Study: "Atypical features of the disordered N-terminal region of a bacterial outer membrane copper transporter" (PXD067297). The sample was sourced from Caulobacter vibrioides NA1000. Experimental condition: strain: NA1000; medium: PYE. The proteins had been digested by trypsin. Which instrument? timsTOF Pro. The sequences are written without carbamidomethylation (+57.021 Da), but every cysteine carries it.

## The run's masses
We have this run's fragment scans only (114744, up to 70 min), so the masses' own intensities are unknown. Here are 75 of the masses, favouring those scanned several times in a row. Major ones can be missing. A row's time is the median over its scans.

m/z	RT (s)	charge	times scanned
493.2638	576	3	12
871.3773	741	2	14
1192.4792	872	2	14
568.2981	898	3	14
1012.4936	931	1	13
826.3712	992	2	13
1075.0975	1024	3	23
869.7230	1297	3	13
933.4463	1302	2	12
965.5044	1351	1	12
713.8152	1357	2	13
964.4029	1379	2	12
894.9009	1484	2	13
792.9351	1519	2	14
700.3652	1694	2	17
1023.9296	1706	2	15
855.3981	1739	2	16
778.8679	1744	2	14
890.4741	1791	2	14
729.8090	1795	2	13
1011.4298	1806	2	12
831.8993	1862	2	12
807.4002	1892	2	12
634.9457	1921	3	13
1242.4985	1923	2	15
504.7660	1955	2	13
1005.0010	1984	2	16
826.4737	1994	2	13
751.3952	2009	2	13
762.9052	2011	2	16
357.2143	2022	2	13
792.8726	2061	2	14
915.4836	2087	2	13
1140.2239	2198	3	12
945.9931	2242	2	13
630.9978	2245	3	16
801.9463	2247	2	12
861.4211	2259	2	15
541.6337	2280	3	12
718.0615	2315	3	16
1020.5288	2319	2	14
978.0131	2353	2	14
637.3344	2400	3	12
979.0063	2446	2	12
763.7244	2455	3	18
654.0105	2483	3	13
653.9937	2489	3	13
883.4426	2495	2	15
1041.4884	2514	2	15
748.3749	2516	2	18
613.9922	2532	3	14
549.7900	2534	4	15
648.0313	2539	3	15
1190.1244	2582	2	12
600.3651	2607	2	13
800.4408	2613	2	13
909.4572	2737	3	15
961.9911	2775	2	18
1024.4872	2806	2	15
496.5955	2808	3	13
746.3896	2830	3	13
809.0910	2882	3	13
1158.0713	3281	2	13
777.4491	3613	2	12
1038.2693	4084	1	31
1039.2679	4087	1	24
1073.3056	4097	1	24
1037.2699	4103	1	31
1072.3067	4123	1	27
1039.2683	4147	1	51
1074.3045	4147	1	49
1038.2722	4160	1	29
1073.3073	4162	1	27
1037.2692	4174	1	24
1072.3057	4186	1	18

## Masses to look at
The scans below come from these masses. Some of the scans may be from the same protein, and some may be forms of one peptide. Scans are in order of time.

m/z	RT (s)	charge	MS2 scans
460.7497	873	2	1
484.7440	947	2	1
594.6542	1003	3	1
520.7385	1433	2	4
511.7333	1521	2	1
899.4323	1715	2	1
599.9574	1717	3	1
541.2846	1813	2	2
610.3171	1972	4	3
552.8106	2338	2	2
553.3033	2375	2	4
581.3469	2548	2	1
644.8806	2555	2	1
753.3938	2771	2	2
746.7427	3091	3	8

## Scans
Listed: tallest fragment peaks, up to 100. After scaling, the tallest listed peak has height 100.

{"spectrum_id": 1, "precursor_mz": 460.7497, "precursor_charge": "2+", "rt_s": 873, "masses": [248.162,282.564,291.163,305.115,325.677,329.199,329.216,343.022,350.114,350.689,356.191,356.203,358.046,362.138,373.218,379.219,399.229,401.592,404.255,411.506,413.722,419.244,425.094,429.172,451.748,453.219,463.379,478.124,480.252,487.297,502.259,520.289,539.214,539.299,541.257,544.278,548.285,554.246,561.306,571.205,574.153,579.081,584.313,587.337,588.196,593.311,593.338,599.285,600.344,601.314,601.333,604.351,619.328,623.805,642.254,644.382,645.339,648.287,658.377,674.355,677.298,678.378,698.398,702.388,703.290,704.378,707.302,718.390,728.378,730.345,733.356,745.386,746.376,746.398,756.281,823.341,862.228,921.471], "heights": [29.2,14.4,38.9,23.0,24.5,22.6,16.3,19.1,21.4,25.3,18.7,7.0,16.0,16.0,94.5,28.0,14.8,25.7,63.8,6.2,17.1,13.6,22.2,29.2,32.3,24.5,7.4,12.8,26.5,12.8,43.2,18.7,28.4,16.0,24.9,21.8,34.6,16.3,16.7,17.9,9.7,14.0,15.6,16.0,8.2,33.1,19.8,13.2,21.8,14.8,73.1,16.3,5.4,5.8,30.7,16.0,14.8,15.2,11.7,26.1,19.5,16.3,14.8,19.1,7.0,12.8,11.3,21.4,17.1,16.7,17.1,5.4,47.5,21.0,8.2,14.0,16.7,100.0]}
Ion assignments:
- 373.218: y3 +PTR
- 502.259: y4 +E
- 601.333: y5 +V
- 379.219: y6++ +R
- 419.244: b3 +YRV
- 548.285: b4 +E
- 645.339: b5 +P
- 746.376: b6 +T
- 356.191: y3-NH3
- 584.313: y5-NH3
- 728.378: b6-H2O
- 520.289: a4
- 718.390: a6
- 451.748: p-H2O++
Sequence: YRVEPTR (0.99)
Protein: DNA-directed RNA polymerase subunit alpha (rpoA, B8H4F8)

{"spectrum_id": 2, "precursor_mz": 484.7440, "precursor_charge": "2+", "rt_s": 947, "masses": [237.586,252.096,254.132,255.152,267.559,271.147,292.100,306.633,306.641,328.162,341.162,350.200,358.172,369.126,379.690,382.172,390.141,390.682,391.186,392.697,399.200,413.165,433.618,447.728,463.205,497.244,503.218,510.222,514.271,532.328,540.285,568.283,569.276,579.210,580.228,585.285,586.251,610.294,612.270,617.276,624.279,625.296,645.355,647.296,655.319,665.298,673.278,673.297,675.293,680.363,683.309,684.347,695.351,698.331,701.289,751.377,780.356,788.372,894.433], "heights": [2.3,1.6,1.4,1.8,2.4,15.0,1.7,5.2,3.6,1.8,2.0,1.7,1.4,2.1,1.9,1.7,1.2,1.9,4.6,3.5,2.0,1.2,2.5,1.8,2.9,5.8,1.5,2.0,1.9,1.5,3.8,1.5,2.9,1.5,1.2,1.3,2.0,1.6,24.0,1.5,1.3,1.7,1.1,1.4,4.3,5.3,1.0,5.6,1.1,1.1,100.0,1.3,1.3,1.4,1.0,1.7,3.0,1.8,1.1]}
Ion assignments:
- 698.331: y7
- 271.147: b2 +NR
- 497.244: b4 +PE
- 612.270: b5 +D
- 306.641: b5++
- 683.309: b6 +A
- 780.356: b7 +P
- 390.682: b7++
- 665.298: b6-H2O
- 382.172: b7-NH3++
- 413.165: int PEDA
Sequence: NRPEDAPIG (0.95)
Protein: DNA-directed RNA polymerase subunit alpha (rpoA, B8H4F8)

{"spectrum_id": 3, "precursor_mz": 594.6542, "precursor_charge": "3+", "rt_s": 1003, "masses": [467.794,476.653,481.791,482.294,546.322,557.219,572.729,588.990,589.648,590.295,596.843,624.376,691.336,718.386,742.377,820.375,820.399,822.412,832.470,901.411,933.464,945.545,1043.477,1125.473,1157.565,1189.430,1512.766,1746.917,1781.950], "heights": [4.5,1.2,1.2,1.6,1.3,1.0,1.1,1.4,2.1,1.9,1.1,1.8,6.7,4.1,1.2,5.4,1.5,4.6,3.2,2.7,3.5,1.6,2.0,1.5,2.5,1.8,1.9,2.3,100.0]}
Ion assignments:
- 590.295: y6
- 691.336: y7 +T
- 820.375: y8 +E
- 933.464: y9 +I
- 1512.766: y14
- 624.376: b5
- 481.791: b8++ +PQI
- 546.322: b9++ +E
- 596.843: b10++ +T
- 718.386: b13++ +GAD
- 832.470: b7-NH3
- 945.545: b8-NH3
- 588.990: p-NH3+++
- 1781.950: p
Sequence: IRPEKPQIETGADATR (0.90)
Protein: DNA-directed RNA polymerase subunit alpha (rpoA, B8H4F8)

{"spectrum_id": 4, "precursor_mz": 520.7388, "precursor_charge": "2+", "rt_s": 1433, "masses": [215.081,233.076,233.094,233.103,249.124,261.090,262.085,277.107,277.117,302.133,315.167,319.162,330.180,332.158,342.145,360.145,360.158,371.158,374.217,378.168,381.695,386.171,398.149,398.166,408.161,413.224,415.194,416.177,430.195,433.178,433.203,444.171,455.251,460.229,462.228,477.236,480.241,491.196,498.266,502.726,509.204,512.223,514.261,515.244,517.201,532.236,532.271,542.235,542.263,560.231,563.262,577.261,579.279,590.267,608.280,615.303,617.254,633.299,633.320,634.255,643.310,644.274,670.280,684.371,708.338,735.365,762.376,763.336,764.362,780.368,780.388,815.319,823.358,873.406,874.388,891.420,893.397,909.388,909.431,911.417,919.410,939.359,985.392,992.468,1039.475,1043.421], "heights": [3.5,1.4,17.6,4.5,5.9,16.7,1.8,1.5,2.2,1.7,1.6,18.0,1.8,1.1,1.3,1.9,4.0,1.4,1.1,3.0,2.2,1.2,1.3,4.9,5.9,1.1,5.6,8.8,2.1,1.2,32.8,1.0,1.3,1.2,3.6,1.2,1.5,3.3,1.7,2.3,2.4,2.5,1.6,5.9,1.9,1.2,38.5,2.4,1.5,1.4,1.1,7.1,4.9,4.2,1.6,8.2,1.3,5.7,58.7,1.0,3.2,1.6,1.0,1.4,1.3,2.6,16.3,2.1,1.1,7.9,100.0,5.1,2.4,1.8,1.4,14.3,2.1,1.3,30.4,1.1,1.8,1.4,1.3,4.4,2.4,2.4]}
Ion assignments:
- 319.162: y3 +N(deam)GK
- 433.203: y4 +N
- 532.271: y5 +V
- 633.320: y6 +T
- 780.388: y7 +F
- 909.431: y8 +E
- 261.090: b2 +ME
- 408.161: b3 +F
- 509.204: b4 +T
- 608.280: b5 +V
- 302.133: y3-NH3
- 415.194: y4-H2O
- 416.177: y4-NH3
- 515.244: y5-NH3
- 615.303: y6-H2O
- 762.376: y7-H2O
- 381.695: y7-H2O++
- 891.420: y8-H2O
- 491.196: b4-H2O
- 590.267: b5-H2O
- 233.094: a2
- 512.223: p-NH3++
- 249.124: int FT
- 277.117: int EF
- 315.167: int TVN
- 360.158: int EFT-H2O
- 378.168: int EFT
- 430.195: int TVNN(deam)
- 477.236: int EFTV
Sequence: MEFTVNN(deam)GK (0.90)
Protein: DNA-directed RNA polymerase subunit alpha (rpoA, B8H4F8)

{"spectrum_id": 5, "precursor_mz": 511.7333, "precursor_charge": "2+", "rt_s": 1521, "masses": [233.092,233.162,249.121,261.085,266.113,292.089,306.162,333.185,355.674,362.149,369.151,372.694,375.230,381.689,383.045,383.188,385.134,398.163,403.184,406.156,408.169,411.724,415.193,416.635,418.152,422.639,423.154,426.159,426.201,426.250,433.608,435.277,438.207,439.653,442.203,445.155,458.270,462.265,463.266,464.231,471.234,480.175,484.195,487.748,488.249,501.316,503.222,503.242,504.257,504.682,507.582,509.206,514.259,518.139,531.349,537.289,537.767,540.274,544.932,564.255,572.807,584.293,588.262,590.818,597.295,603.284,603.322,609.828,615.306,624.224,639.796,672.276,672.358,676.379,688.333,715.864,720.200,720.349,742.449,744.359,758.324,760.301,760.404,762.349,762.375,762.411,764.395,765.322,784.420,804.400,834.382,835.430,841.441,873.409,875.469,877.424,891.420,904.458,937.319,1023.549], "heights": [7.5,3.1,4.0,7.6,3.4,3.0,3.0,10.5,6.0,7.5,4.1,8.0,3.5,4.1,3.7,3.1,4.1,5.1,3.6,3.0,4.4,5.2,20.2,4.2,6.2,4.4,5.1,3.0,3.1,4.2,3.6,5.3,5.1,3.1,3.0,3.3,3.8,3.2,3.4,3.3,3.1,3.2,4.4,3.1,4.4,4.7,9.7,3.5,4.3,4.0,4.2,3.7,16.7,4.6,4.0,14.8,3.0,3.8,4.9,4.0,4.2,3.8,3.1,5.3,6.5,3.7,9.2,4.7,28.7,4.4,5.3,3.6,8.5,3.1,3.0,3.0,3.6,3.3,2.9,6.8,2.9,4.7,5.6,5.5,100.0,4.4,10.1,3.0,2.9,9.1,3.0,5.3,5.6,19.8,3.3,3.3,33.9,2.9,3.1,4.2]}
Ion assignments:
- 415.193: y4
- 514.259: y5 +V
- 615.306: y6 +T
- 762.375: y7 +F
- 381.689: y7++
- 891.420: y8 +E
- 261.085: b2 +ME
- 509.206: b4 +FT
- 398.163: y4-NH3
- 249.121: y5-NH3++
- 597.295: y6-H2O
- 744.359: y7-H2O
- 372.694: y7-H2O++
- 873.409: y8-H2O
- 233.092: a2
- 503.222: p-NH3++
Sequence: MEFTVN(-nh3)NGK (0.35); or MEFTVNN(-nh3)GK (0.35)
These differ only in where the modification sits.
Protein: DNA-directed RNA polymerase subunit alpha (rpoA, B8H4F8), if the peptide is right

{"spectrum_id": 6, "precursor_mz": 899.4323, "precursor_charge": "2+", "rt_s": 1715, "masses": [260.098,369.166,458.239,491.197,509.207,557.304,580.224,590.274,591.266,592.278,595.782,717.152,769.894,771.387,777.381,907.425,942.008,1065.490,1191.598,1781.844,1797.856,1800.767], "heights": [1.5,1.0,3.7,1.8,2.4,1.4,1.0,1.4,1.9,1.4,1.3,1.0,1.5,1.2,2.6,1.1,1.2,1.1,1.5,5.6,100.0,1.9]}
Ion assignments:
- 458.239: y4
- 557.304: y5 +V
- 777.381: y7 +GY
- 509.207: b4
- 491.197: b4-H2O
- 590.274: b5-H2O
- 1797.856: p
Sequence: MEFTVNNGKGYVPADR (0.90)
Protein: DNA-directed RNA polymerase subunit alpha (rpoA, B8H4F8)

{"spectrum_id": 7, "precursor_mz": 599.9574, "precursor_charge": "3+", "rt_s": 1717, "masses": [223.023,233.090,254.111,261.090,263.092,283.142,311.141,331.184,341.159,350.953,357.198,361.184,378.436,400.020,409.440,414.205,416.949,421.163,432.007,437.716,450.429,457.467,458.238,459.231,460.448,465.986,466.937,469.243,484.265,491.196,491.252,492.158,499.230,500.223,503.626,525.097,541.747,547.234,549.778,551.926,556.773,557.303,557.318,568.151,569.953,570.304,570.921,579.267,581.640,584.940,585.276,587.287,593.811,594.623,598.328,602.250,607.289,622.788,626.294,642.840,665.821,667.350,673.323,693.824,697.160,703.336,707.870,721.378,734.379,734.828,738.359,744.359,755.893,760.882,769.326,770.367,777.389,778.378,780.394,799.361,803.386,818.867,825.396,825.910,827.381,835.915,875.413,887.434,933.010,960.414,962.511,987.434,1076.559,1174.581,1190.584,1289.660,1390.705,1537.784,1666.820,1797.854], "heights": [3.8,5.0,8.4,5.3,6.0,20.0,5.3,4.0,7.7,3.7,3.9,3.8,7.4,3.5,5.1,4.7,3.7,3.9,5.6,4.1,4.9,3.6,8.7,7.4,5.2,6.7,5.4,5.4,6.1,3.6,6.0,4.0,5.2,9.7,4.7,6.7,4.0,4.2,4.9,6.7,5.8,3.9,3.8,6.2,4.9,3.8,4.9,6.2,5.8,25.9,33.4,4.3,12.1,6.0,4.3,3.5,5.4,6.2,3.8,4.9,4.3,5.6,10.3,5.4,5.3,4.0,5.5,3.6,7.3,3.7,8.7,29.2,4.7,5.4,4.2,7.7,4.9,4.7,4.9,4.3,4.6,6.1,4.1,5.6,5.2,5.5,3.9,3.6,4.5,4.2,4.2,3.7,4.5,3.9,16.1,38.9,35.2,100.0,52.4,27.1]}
Same neutral mass as scan 6, at another charge and at about the same time. Recurring here: scan 6's y4, y5 and y7.
Ion assignments:
- 361.184: y3 +ADR
- 458.238: y4 +P
- 557.303: y5 +V
- 777.389: y7 +GY
- 962.511: y9 +GK
- 1076.559: y10 +N
- 1190.584: y11 +N
- 1289.660: y12 +V
- 1390.705: y13 +T
- 1537.784: y14 +F
- 1666.820: y15 +E
- 261.090: b2 +ME
- 703.336: y6-NH3
- 587.287: y11-NH3++
- 760.882: y14-NH3++
- 825.396: y15-NH3++
- 491.196: b4-H2O
- 1797.854: p
Sequence: MEFTVNNGKGYVPADR (0.99)
Protein: DNA-directed RNA polymerase subunit alpha (rpoA, B8H4F8)

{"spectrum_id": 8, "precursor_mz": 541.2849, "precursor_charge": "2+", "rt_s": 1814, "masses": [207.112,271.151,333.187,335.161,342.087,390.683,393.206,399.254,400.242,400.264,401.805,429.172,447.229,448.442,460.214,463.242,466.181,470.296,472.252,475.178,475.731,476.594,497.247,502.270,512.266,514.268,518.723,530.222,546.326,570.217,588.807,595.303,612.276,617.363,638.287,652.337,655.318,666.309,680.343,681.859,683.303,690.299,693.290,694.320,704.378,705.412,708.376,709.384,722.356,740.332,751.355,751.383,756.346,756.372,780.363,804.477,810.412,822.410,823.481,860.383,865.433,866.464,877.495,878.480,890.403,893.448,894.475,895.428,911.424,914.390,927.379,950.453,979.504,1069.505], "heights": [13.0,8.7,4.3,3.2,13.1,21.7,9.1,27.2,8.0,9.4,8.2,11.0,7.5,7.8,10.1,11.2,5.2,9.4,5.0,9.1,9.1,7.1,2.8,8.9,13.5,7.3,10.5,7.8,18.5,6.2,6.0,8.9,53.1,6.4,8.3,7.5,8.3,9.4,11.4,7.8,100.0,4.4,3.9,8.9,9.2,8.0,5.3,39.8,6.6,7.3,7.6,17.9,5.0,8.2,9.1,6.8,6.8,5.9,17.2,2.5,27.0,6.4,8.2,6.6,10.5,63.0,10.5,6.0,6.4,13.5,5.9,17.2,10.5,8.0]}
Compared with scan 2, this peptide measures about 113.08 Da heavier. Shared peaks include scan 2's b2, b4, b5, b6, b7 and b7++.
Ion assignments:
- 399.254: y4
- 470.296: y5 +A
- 271.151: b2 +NR
- 497.247: b4 +PE
- 612.276: b5 +D
- 683.303: b6 +A
- 780.363: b7 +P
- 390.683: b7++
- 893.448: b8 +I
- 447.229: b8++
- 950.453: b9 +G
- 475.731: b9++
- 655.318: a6
Sequence: NRPEDAPIGL (0.99)
Protein: DNA-directed RNA polymerase subunit alpha (rpoA, B8H4F8)

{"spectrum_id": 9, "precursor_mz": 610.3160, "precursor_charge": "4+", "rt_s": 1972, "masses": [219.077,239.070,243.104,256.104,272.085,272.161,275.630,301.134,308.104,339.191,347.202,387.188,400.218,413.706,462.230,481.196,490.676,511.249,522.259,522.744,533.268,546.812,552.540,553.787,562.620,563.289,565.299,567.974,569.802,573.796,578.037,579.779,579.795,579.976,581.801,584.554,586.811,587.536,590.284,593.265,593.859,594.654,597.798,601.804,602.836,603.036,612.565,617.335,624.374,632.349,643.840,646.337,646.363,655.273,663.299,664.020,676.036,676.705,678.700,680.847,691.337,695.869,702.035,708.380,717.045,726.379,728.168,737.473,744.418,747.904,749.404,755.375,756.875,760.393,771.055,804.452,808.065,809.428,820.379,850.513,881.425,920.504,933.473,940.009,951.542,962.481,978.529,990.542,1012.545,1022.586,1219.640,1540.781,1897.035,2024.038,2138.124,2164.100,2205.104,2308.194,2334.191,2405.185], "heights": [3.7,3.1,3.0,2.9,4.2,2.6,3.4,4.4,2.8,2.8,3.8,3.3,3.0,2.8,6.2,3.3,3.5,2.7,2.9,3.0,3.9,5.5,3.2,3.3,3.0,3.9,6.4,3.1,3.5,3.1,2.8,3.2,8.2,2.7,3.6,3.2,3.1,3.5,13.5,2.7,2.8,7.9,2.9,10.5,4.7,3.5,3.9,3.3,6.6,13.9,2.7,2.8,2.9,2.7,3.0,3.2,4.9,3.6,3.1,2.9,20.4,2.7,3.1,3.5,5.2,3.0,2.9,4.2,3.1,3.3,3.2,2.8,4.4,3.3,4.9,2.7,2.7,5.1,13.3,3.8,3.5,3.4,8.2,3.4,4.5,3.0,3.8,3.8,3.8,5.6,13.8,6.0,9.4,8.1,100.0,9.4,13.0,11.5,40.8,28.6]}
Against scan 3, the neutral mass is about 656.29 Da heavier. Recurring here: that scan's y6, y7, y8 and y9.
Ion assignments:
- 347.202: y3 +ATR
- 462.230: y4 +D
- 533.268: y5 +A
- 590.284: y6 +G
- 691.337: y7 +T
- 820.379: y8 +E
- 933.473: y9 +I
- 579.795: y11++ +PQ
- 643.840: y12++ +K
- 756.875: y14++ +PE
- 594.654: y16+++ +IR
- 632.349: y17+++ +L
- 2024.038: y18 +E
- 1012.545: y18++
- 2138.124: y19 +N
- 581.801: y20++++ +W
- 301.134: b2 +NW
- 755.375: b20+++
- 522.259: y10-H2O++
- 522.744: y10-NH3++
- 680.847: b11-NH3++
Sequence: NWNELIRPEKPQIETGADATR (0.99)
Protein: DNA-directed RNA polymerase subunit alpha (rpoA, B8H4F8)

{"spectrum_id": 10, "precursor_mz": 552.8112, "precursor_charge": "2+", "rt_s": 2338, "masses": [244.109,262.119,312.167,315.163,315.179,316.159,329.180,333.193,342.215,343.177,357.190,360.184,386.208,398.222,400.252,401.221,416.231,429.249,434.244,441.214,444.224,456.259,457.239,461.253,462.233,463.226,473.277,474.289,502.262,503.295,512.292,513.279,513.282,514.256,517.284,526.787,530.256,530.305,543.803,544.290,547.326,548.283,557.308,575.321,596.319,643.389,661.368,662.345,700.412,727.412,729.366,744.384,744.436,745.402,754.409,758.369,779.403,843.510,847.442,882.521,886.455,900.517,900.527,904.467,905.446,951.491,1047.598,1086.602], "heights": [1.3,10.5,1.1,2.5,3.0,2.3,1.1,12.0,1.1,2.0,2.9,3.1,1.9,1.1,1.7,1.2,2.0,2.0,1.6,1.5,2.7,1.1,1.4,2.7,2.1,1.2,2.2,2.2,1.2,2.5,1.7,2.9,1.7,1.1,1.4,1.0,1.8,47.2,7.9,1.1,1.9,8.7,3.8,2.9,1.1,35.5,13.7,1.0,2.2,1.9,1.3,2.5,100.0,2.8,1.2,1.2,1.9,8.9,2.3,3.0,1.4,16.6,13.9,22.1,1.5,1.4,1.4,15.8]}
Ion assignments:
- 530.305: y5
- 643.389: y6 +L
- 744.436: y7 +T
- 843.510: y8 +V
- 900.527: y9 +G
- 1047.598: y10 +F
- 262.119: b3 +GFG
- 462.233: b5 +VT
- 575.321: b6 +L
- 342.215: y3-NH3
- 456.259: y4-NH3
- 513.279: y5-NH3
- 727.412: y7-NH3
- 882.521: y9-H2O
- 244.109: b3-H2O
- 343.177: b4-H2O
- 444.224: b5-H2O
- 557.308: b6-H2O
- 547.326: a6
- 543.803: p-H2O++
Sequence: GFGVTLGNALR (0.99)
Protein: DNA-directed RNA polymerase subunit alpha (rpoA, B8H4F8)
Probable second peptide in the scan: TVGWISQWK, 2+, precursor 552.79. Ions: y2 333.193, y3 461.253, y4 548.283, y5 661.368, y6 847.442, y7 904.467

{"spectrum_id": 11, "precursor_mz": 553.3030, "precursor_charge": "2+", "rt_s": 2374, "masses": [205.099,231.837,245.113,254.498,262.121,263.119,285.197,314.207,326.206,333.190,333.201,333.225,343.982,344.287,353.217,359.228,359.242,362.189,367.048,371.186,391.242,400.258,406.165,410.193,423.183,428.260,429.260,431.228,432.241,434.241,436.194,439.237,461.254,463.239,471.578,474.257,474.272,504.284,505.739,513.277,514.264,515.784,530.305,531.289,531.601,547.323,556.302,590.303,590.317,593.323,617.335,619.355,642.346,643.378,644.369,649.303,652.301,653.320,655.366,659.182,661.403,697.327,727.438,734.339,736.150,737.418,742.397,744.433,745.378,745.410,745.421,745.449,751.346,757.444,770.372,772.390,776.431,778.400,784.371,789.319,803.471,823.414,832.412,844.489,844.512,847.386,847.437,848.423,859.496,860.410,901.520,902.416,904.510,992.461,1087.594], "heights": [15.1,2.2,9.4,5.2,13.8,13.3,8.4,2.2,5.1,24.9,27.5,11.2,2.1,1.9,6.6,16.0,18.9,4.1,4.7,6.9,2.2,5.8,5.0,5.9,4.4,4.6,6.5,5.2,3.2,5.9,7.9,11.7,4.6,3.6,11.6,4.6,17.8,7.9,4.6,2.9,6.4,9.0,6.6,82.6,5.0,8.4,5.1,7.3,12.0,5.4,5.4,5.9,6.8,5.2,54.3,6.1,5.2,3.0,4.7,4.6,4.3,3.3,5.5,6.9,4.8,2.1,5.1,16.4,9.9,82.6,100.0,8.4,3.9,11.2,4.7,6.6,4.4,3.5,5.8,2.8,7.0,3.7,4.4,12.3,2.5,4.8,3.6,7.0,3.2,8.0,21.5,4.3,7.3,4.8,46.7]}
Relative to scan 10, this peptide measures about 0.98 Da heavier. Recurring here: that scan's b3. Moved by the same mass: that scan's y5 to 531.289, y6 to 644.369, y7 to 745.421, y8 to 844.489, y9 to 901.520.
Ion assignments:
- 359.242: y3 +ALR
- 474.272: y4 +N(deam)
- 531.289: y5 +G
- 644.369: y6 +L
- 745.421: y7 +T
- 844.489: y8 +V
- 901.520: y9 +G
- 205.099: b2 +GF
- 262.121: b3 +G
- 514.264: y5-NH3
- 515.784: y10-H2O++
- 314.207: int VTL
Sequence: GFGVTLGN(deam)ALR (0.99)
Protein: DNA-directed RNA polymerase subunit alpha (rpoA, B8H4F8)

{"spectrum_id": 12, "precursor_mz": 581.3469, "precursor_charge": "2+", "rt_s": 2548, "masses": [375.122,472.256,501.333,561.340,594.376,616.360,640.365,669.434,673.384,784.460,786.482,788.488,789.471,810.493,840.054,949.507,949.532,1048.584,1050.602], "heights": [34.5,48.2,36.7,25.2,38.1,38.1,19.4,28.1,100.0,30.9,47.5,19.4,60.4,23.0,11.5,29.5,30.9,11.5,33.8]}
Ion assignments:
- 501.333: y4
- 616.360: y5 +D
- 673.384: y6 +G
- 786.482: y7 +I
- 949.532: y8 +Y
- 1048.584: y9 +V
Sequence: IVYIGDLIQK (0.99)
Protein: DNA-directed RNA polymerase subunit alpha (rpoA, B8H4F8)

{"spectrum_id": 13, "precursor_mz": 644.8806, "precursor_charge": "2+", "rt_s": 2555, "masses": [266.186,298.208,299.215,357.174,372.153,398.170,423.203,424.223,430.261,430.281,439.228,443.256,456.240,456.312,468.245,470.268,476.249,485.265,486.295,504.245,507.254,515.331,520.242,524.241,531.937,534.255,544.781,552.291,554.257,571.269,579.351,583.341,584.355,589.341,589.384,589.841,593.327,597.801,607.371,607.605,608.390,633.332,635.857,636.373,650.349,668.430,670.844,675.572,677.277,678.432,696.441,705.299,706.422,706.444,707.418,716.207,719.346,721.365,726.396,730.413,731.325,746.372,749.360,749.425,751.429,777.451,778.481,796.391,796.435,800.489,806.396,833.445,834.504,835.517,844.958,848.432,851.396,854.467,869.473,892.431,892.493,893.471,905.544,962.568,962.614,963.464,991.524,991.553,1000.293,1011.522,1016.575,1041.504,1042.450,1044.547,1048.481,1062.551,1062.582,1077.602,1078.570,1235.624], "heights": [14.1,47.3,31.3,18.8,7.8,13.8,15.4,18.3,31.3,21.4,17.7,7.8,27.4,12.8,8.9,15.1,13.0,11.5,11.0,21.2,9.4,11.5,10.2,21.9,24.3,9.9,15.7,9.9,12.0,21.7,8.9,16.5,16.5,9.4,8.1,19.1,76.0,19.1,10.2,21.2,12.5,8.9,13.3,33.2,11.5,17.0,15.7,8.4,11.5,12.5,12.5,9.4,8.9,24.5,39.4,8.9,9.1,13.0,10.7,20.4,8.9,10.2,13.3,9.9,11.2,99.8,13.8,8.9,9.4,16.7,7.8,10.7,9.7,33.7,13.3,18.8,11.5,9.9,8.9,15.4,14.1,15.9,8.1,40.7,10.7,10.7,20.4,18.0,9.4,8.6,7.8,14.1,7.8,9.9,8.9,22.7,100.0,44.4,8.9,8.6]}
Ion assignments:
- 430.261: y4
- 593.327: y5 +Y
- 706.422: y6 +L
- 777.451: y7 +A
- 892.493: y8 +D
- 991.553: y9 +V
- 1062.582: y10 +A
- 298.208: b3 +LIA
- 583.341: b6 +VDA
- 696.441: b7 +L
- 678.432: b7-H2O
- 668.430: a7
- 636.373: p-NH3++
- 357.174: int AVDA
Sequence: LIAVDALYSPVK (0.99)
Protein: DNA-directed RNA polymerase subunit alpha (rpoA, B8H4F8)

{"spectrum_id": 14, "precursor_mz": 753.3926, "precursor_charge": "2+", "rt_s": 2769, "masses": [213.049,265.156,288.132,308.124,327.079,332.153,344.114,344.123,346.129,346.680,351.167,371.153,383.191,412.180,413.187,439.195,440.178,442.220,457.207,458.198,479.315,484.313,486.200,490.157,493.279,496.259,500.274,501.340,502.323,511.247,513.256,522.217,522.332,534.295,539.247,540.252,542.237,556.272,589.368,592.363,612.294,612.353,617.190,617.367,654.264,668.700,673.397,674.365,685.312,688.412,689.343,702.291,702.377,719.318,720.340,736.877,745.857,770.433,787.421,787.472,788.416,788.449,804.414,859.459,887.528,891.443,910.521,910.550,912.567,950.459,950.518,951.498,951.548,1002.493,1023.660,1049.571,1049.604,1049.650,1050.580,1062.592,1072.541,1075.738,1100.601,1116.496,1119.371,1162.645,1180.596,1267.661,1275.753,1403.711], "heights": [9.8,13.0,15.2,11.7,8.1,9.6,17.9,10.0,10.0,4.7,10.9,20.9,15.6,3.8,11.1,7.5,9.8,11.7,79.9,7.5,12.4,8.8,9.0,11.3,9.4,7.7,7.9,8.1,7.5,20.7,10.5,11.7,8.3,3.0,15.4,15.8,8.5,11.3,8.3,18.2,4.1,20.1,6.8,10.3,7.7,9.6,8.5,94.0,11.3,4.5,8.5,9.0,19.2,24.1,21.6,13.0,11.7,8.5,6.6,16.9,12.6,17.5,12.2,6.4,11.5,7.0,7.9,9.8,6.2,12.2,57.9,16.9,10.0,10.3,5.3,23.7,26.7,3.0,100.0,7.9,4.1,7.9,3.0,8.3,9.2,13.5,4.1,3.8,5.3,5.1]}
Ion assignments:
- 502.323: y4
- 674.365: y6 +GD
- 950.518: y8 +YI
- 1049.604: y9 +V
- 344.123: b3 +NDN
- 457.207: b4 +I
- 556.272: b5 +V
- 484.313: y4-H2O
- 770.433: y7-NH3
- 213.049: b2-NH3
- 439.195: b4-H2O
- 440.178: b4-NH3
- 539.247: b5-NH3
Sequence: NDNIVYIGDLIQ(deam)K (0.70)
Protein: DNA-directed RNA polymerase subunit alpha (rpoA, B8H4F8), if the peptide is right

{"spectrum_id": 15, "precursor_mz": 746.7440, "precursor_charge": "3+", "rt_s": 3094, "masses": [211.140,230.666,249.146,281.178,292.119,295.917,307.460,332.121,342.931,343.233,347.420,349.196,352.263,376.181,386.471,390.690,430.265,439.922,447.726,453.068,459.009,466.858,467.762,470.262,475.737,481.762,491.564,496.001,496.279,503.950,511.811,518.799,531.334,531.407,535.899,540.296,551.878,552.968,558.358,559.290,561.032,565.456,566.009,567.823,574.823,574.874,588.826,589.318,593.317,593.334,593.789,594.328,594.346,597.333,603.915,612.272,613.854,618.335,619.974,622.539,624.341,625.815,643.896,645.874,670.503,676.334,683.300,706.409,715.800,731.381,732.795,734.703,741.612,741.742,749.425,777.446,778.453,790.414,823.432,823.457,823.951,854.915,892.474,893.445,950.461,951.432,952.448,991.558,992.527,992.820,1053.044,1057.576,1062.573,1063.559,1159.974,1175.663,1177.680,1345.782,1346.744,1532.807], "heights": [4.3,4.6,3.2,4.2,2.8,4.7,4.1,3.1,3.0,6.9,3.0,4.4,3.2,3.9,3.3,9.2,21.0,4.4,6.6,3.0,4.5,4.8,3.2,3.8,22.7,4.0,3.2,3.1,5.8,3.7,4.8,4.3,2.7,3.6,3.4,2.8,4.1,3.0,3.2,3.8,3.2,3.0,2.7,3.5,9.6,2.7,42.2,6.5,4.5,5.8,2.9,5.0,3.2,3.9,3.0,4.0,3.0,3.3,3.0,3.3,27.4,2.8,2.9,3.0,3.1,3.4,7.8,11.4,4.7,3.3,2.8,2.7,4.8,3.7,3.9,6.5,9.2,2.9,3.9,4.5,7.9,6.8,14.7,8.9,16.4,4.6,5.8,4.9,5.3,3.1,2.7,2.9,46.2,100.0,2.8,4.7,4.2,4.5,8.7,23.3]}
Against scan 13, this peptide measures about 949.46 Da heavier. Recurring here: scan 13's y4, y5, y6, y7, y8, y9 and y10. Moved by the same mass: that scan's b6 to 1532.807 (b15 here).
Ion assignments:
- 343.233: y3 +PVK
- 430.265: y4 +S
- 593.334: y5 +Y
- 706.409: y6 +L
- 777.446: y7 +A
- 892.474: y8 +D
- 991.558: y9 +V
- 496.279: y9++
- 1062.573: y10 +A
- 1175.663: y11 +I
- 1345.782: y13 +GL
- 778.453: y15++ +PI
- 612.272: b5
- 683.300: b6 +A
- 390.690: b7++ +P
- 893.445: b8 +I
- 950.461: b9 +G
- 475.737: b9++
- 1063.559: b10 +L
- 588.826: b11++ +I
- 624.341: b12++ +A
- 1346.744: b13 +V
- 731.381: b14++ +D
- 1532.807: b15 +A
- 823.457: b16++ +L
Sequence: NRPEDAPIGLIAVDALYSPVK (0.99)
Protein: DNA-directed RNA polymerase subunit alpha (rpoA, B8H4F8)

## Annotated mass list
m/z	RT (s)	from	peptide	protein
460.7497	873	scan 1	YRVEPTR	rpoA
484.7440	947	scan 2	NRPEDAPIG	rpoA
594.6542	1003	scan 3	IRPEKPQIETGADATR	rpoA
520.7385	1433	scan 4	MEFTVNN(deam)GK	rpoA
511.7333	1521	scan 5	MEFTVN(-nh3)NGK (only a guess)	rpoA, if the peptide is right
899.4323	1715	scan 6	MEFTVNNGKGYVPADR	rpoA
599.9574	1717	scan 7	MEFTVNNGKGYVPADR	rpoA
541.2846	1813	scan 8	NRPEDAPIGL	rpoA
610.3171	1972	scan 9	NWNELIRPEKPQIETGADATR	rpoA
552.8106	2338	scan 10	GFGVTLGNALR	rpoA
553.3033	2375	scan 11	GFGVTLGN(deam)ALR	rpoA
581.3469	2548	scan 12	IVYIGDLIQK	rpoA
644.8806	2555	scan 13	LIAVDALYSPVK	rpoA
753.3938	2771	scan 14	NDNIVYIGDLIQ(deam)K (uncertain)	rpoA, if the peptide is right
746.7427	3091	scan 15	NRPEDAPIGLIAVDALYSPVK	rpoA

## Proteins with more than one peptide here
- Scans 1, 2, 3, 4, 6, 7, 8, 9, 10, 11, 12, 13 and 15: 11 peptides of DNA-directed RNA polymerase subunit alpha (rpoA, B8H4F8). These scans cover residues 5-25, 37-47, 144-180, 184-190 and 276-285 of its 338 residues. Scans 5 and 14 may belong here too.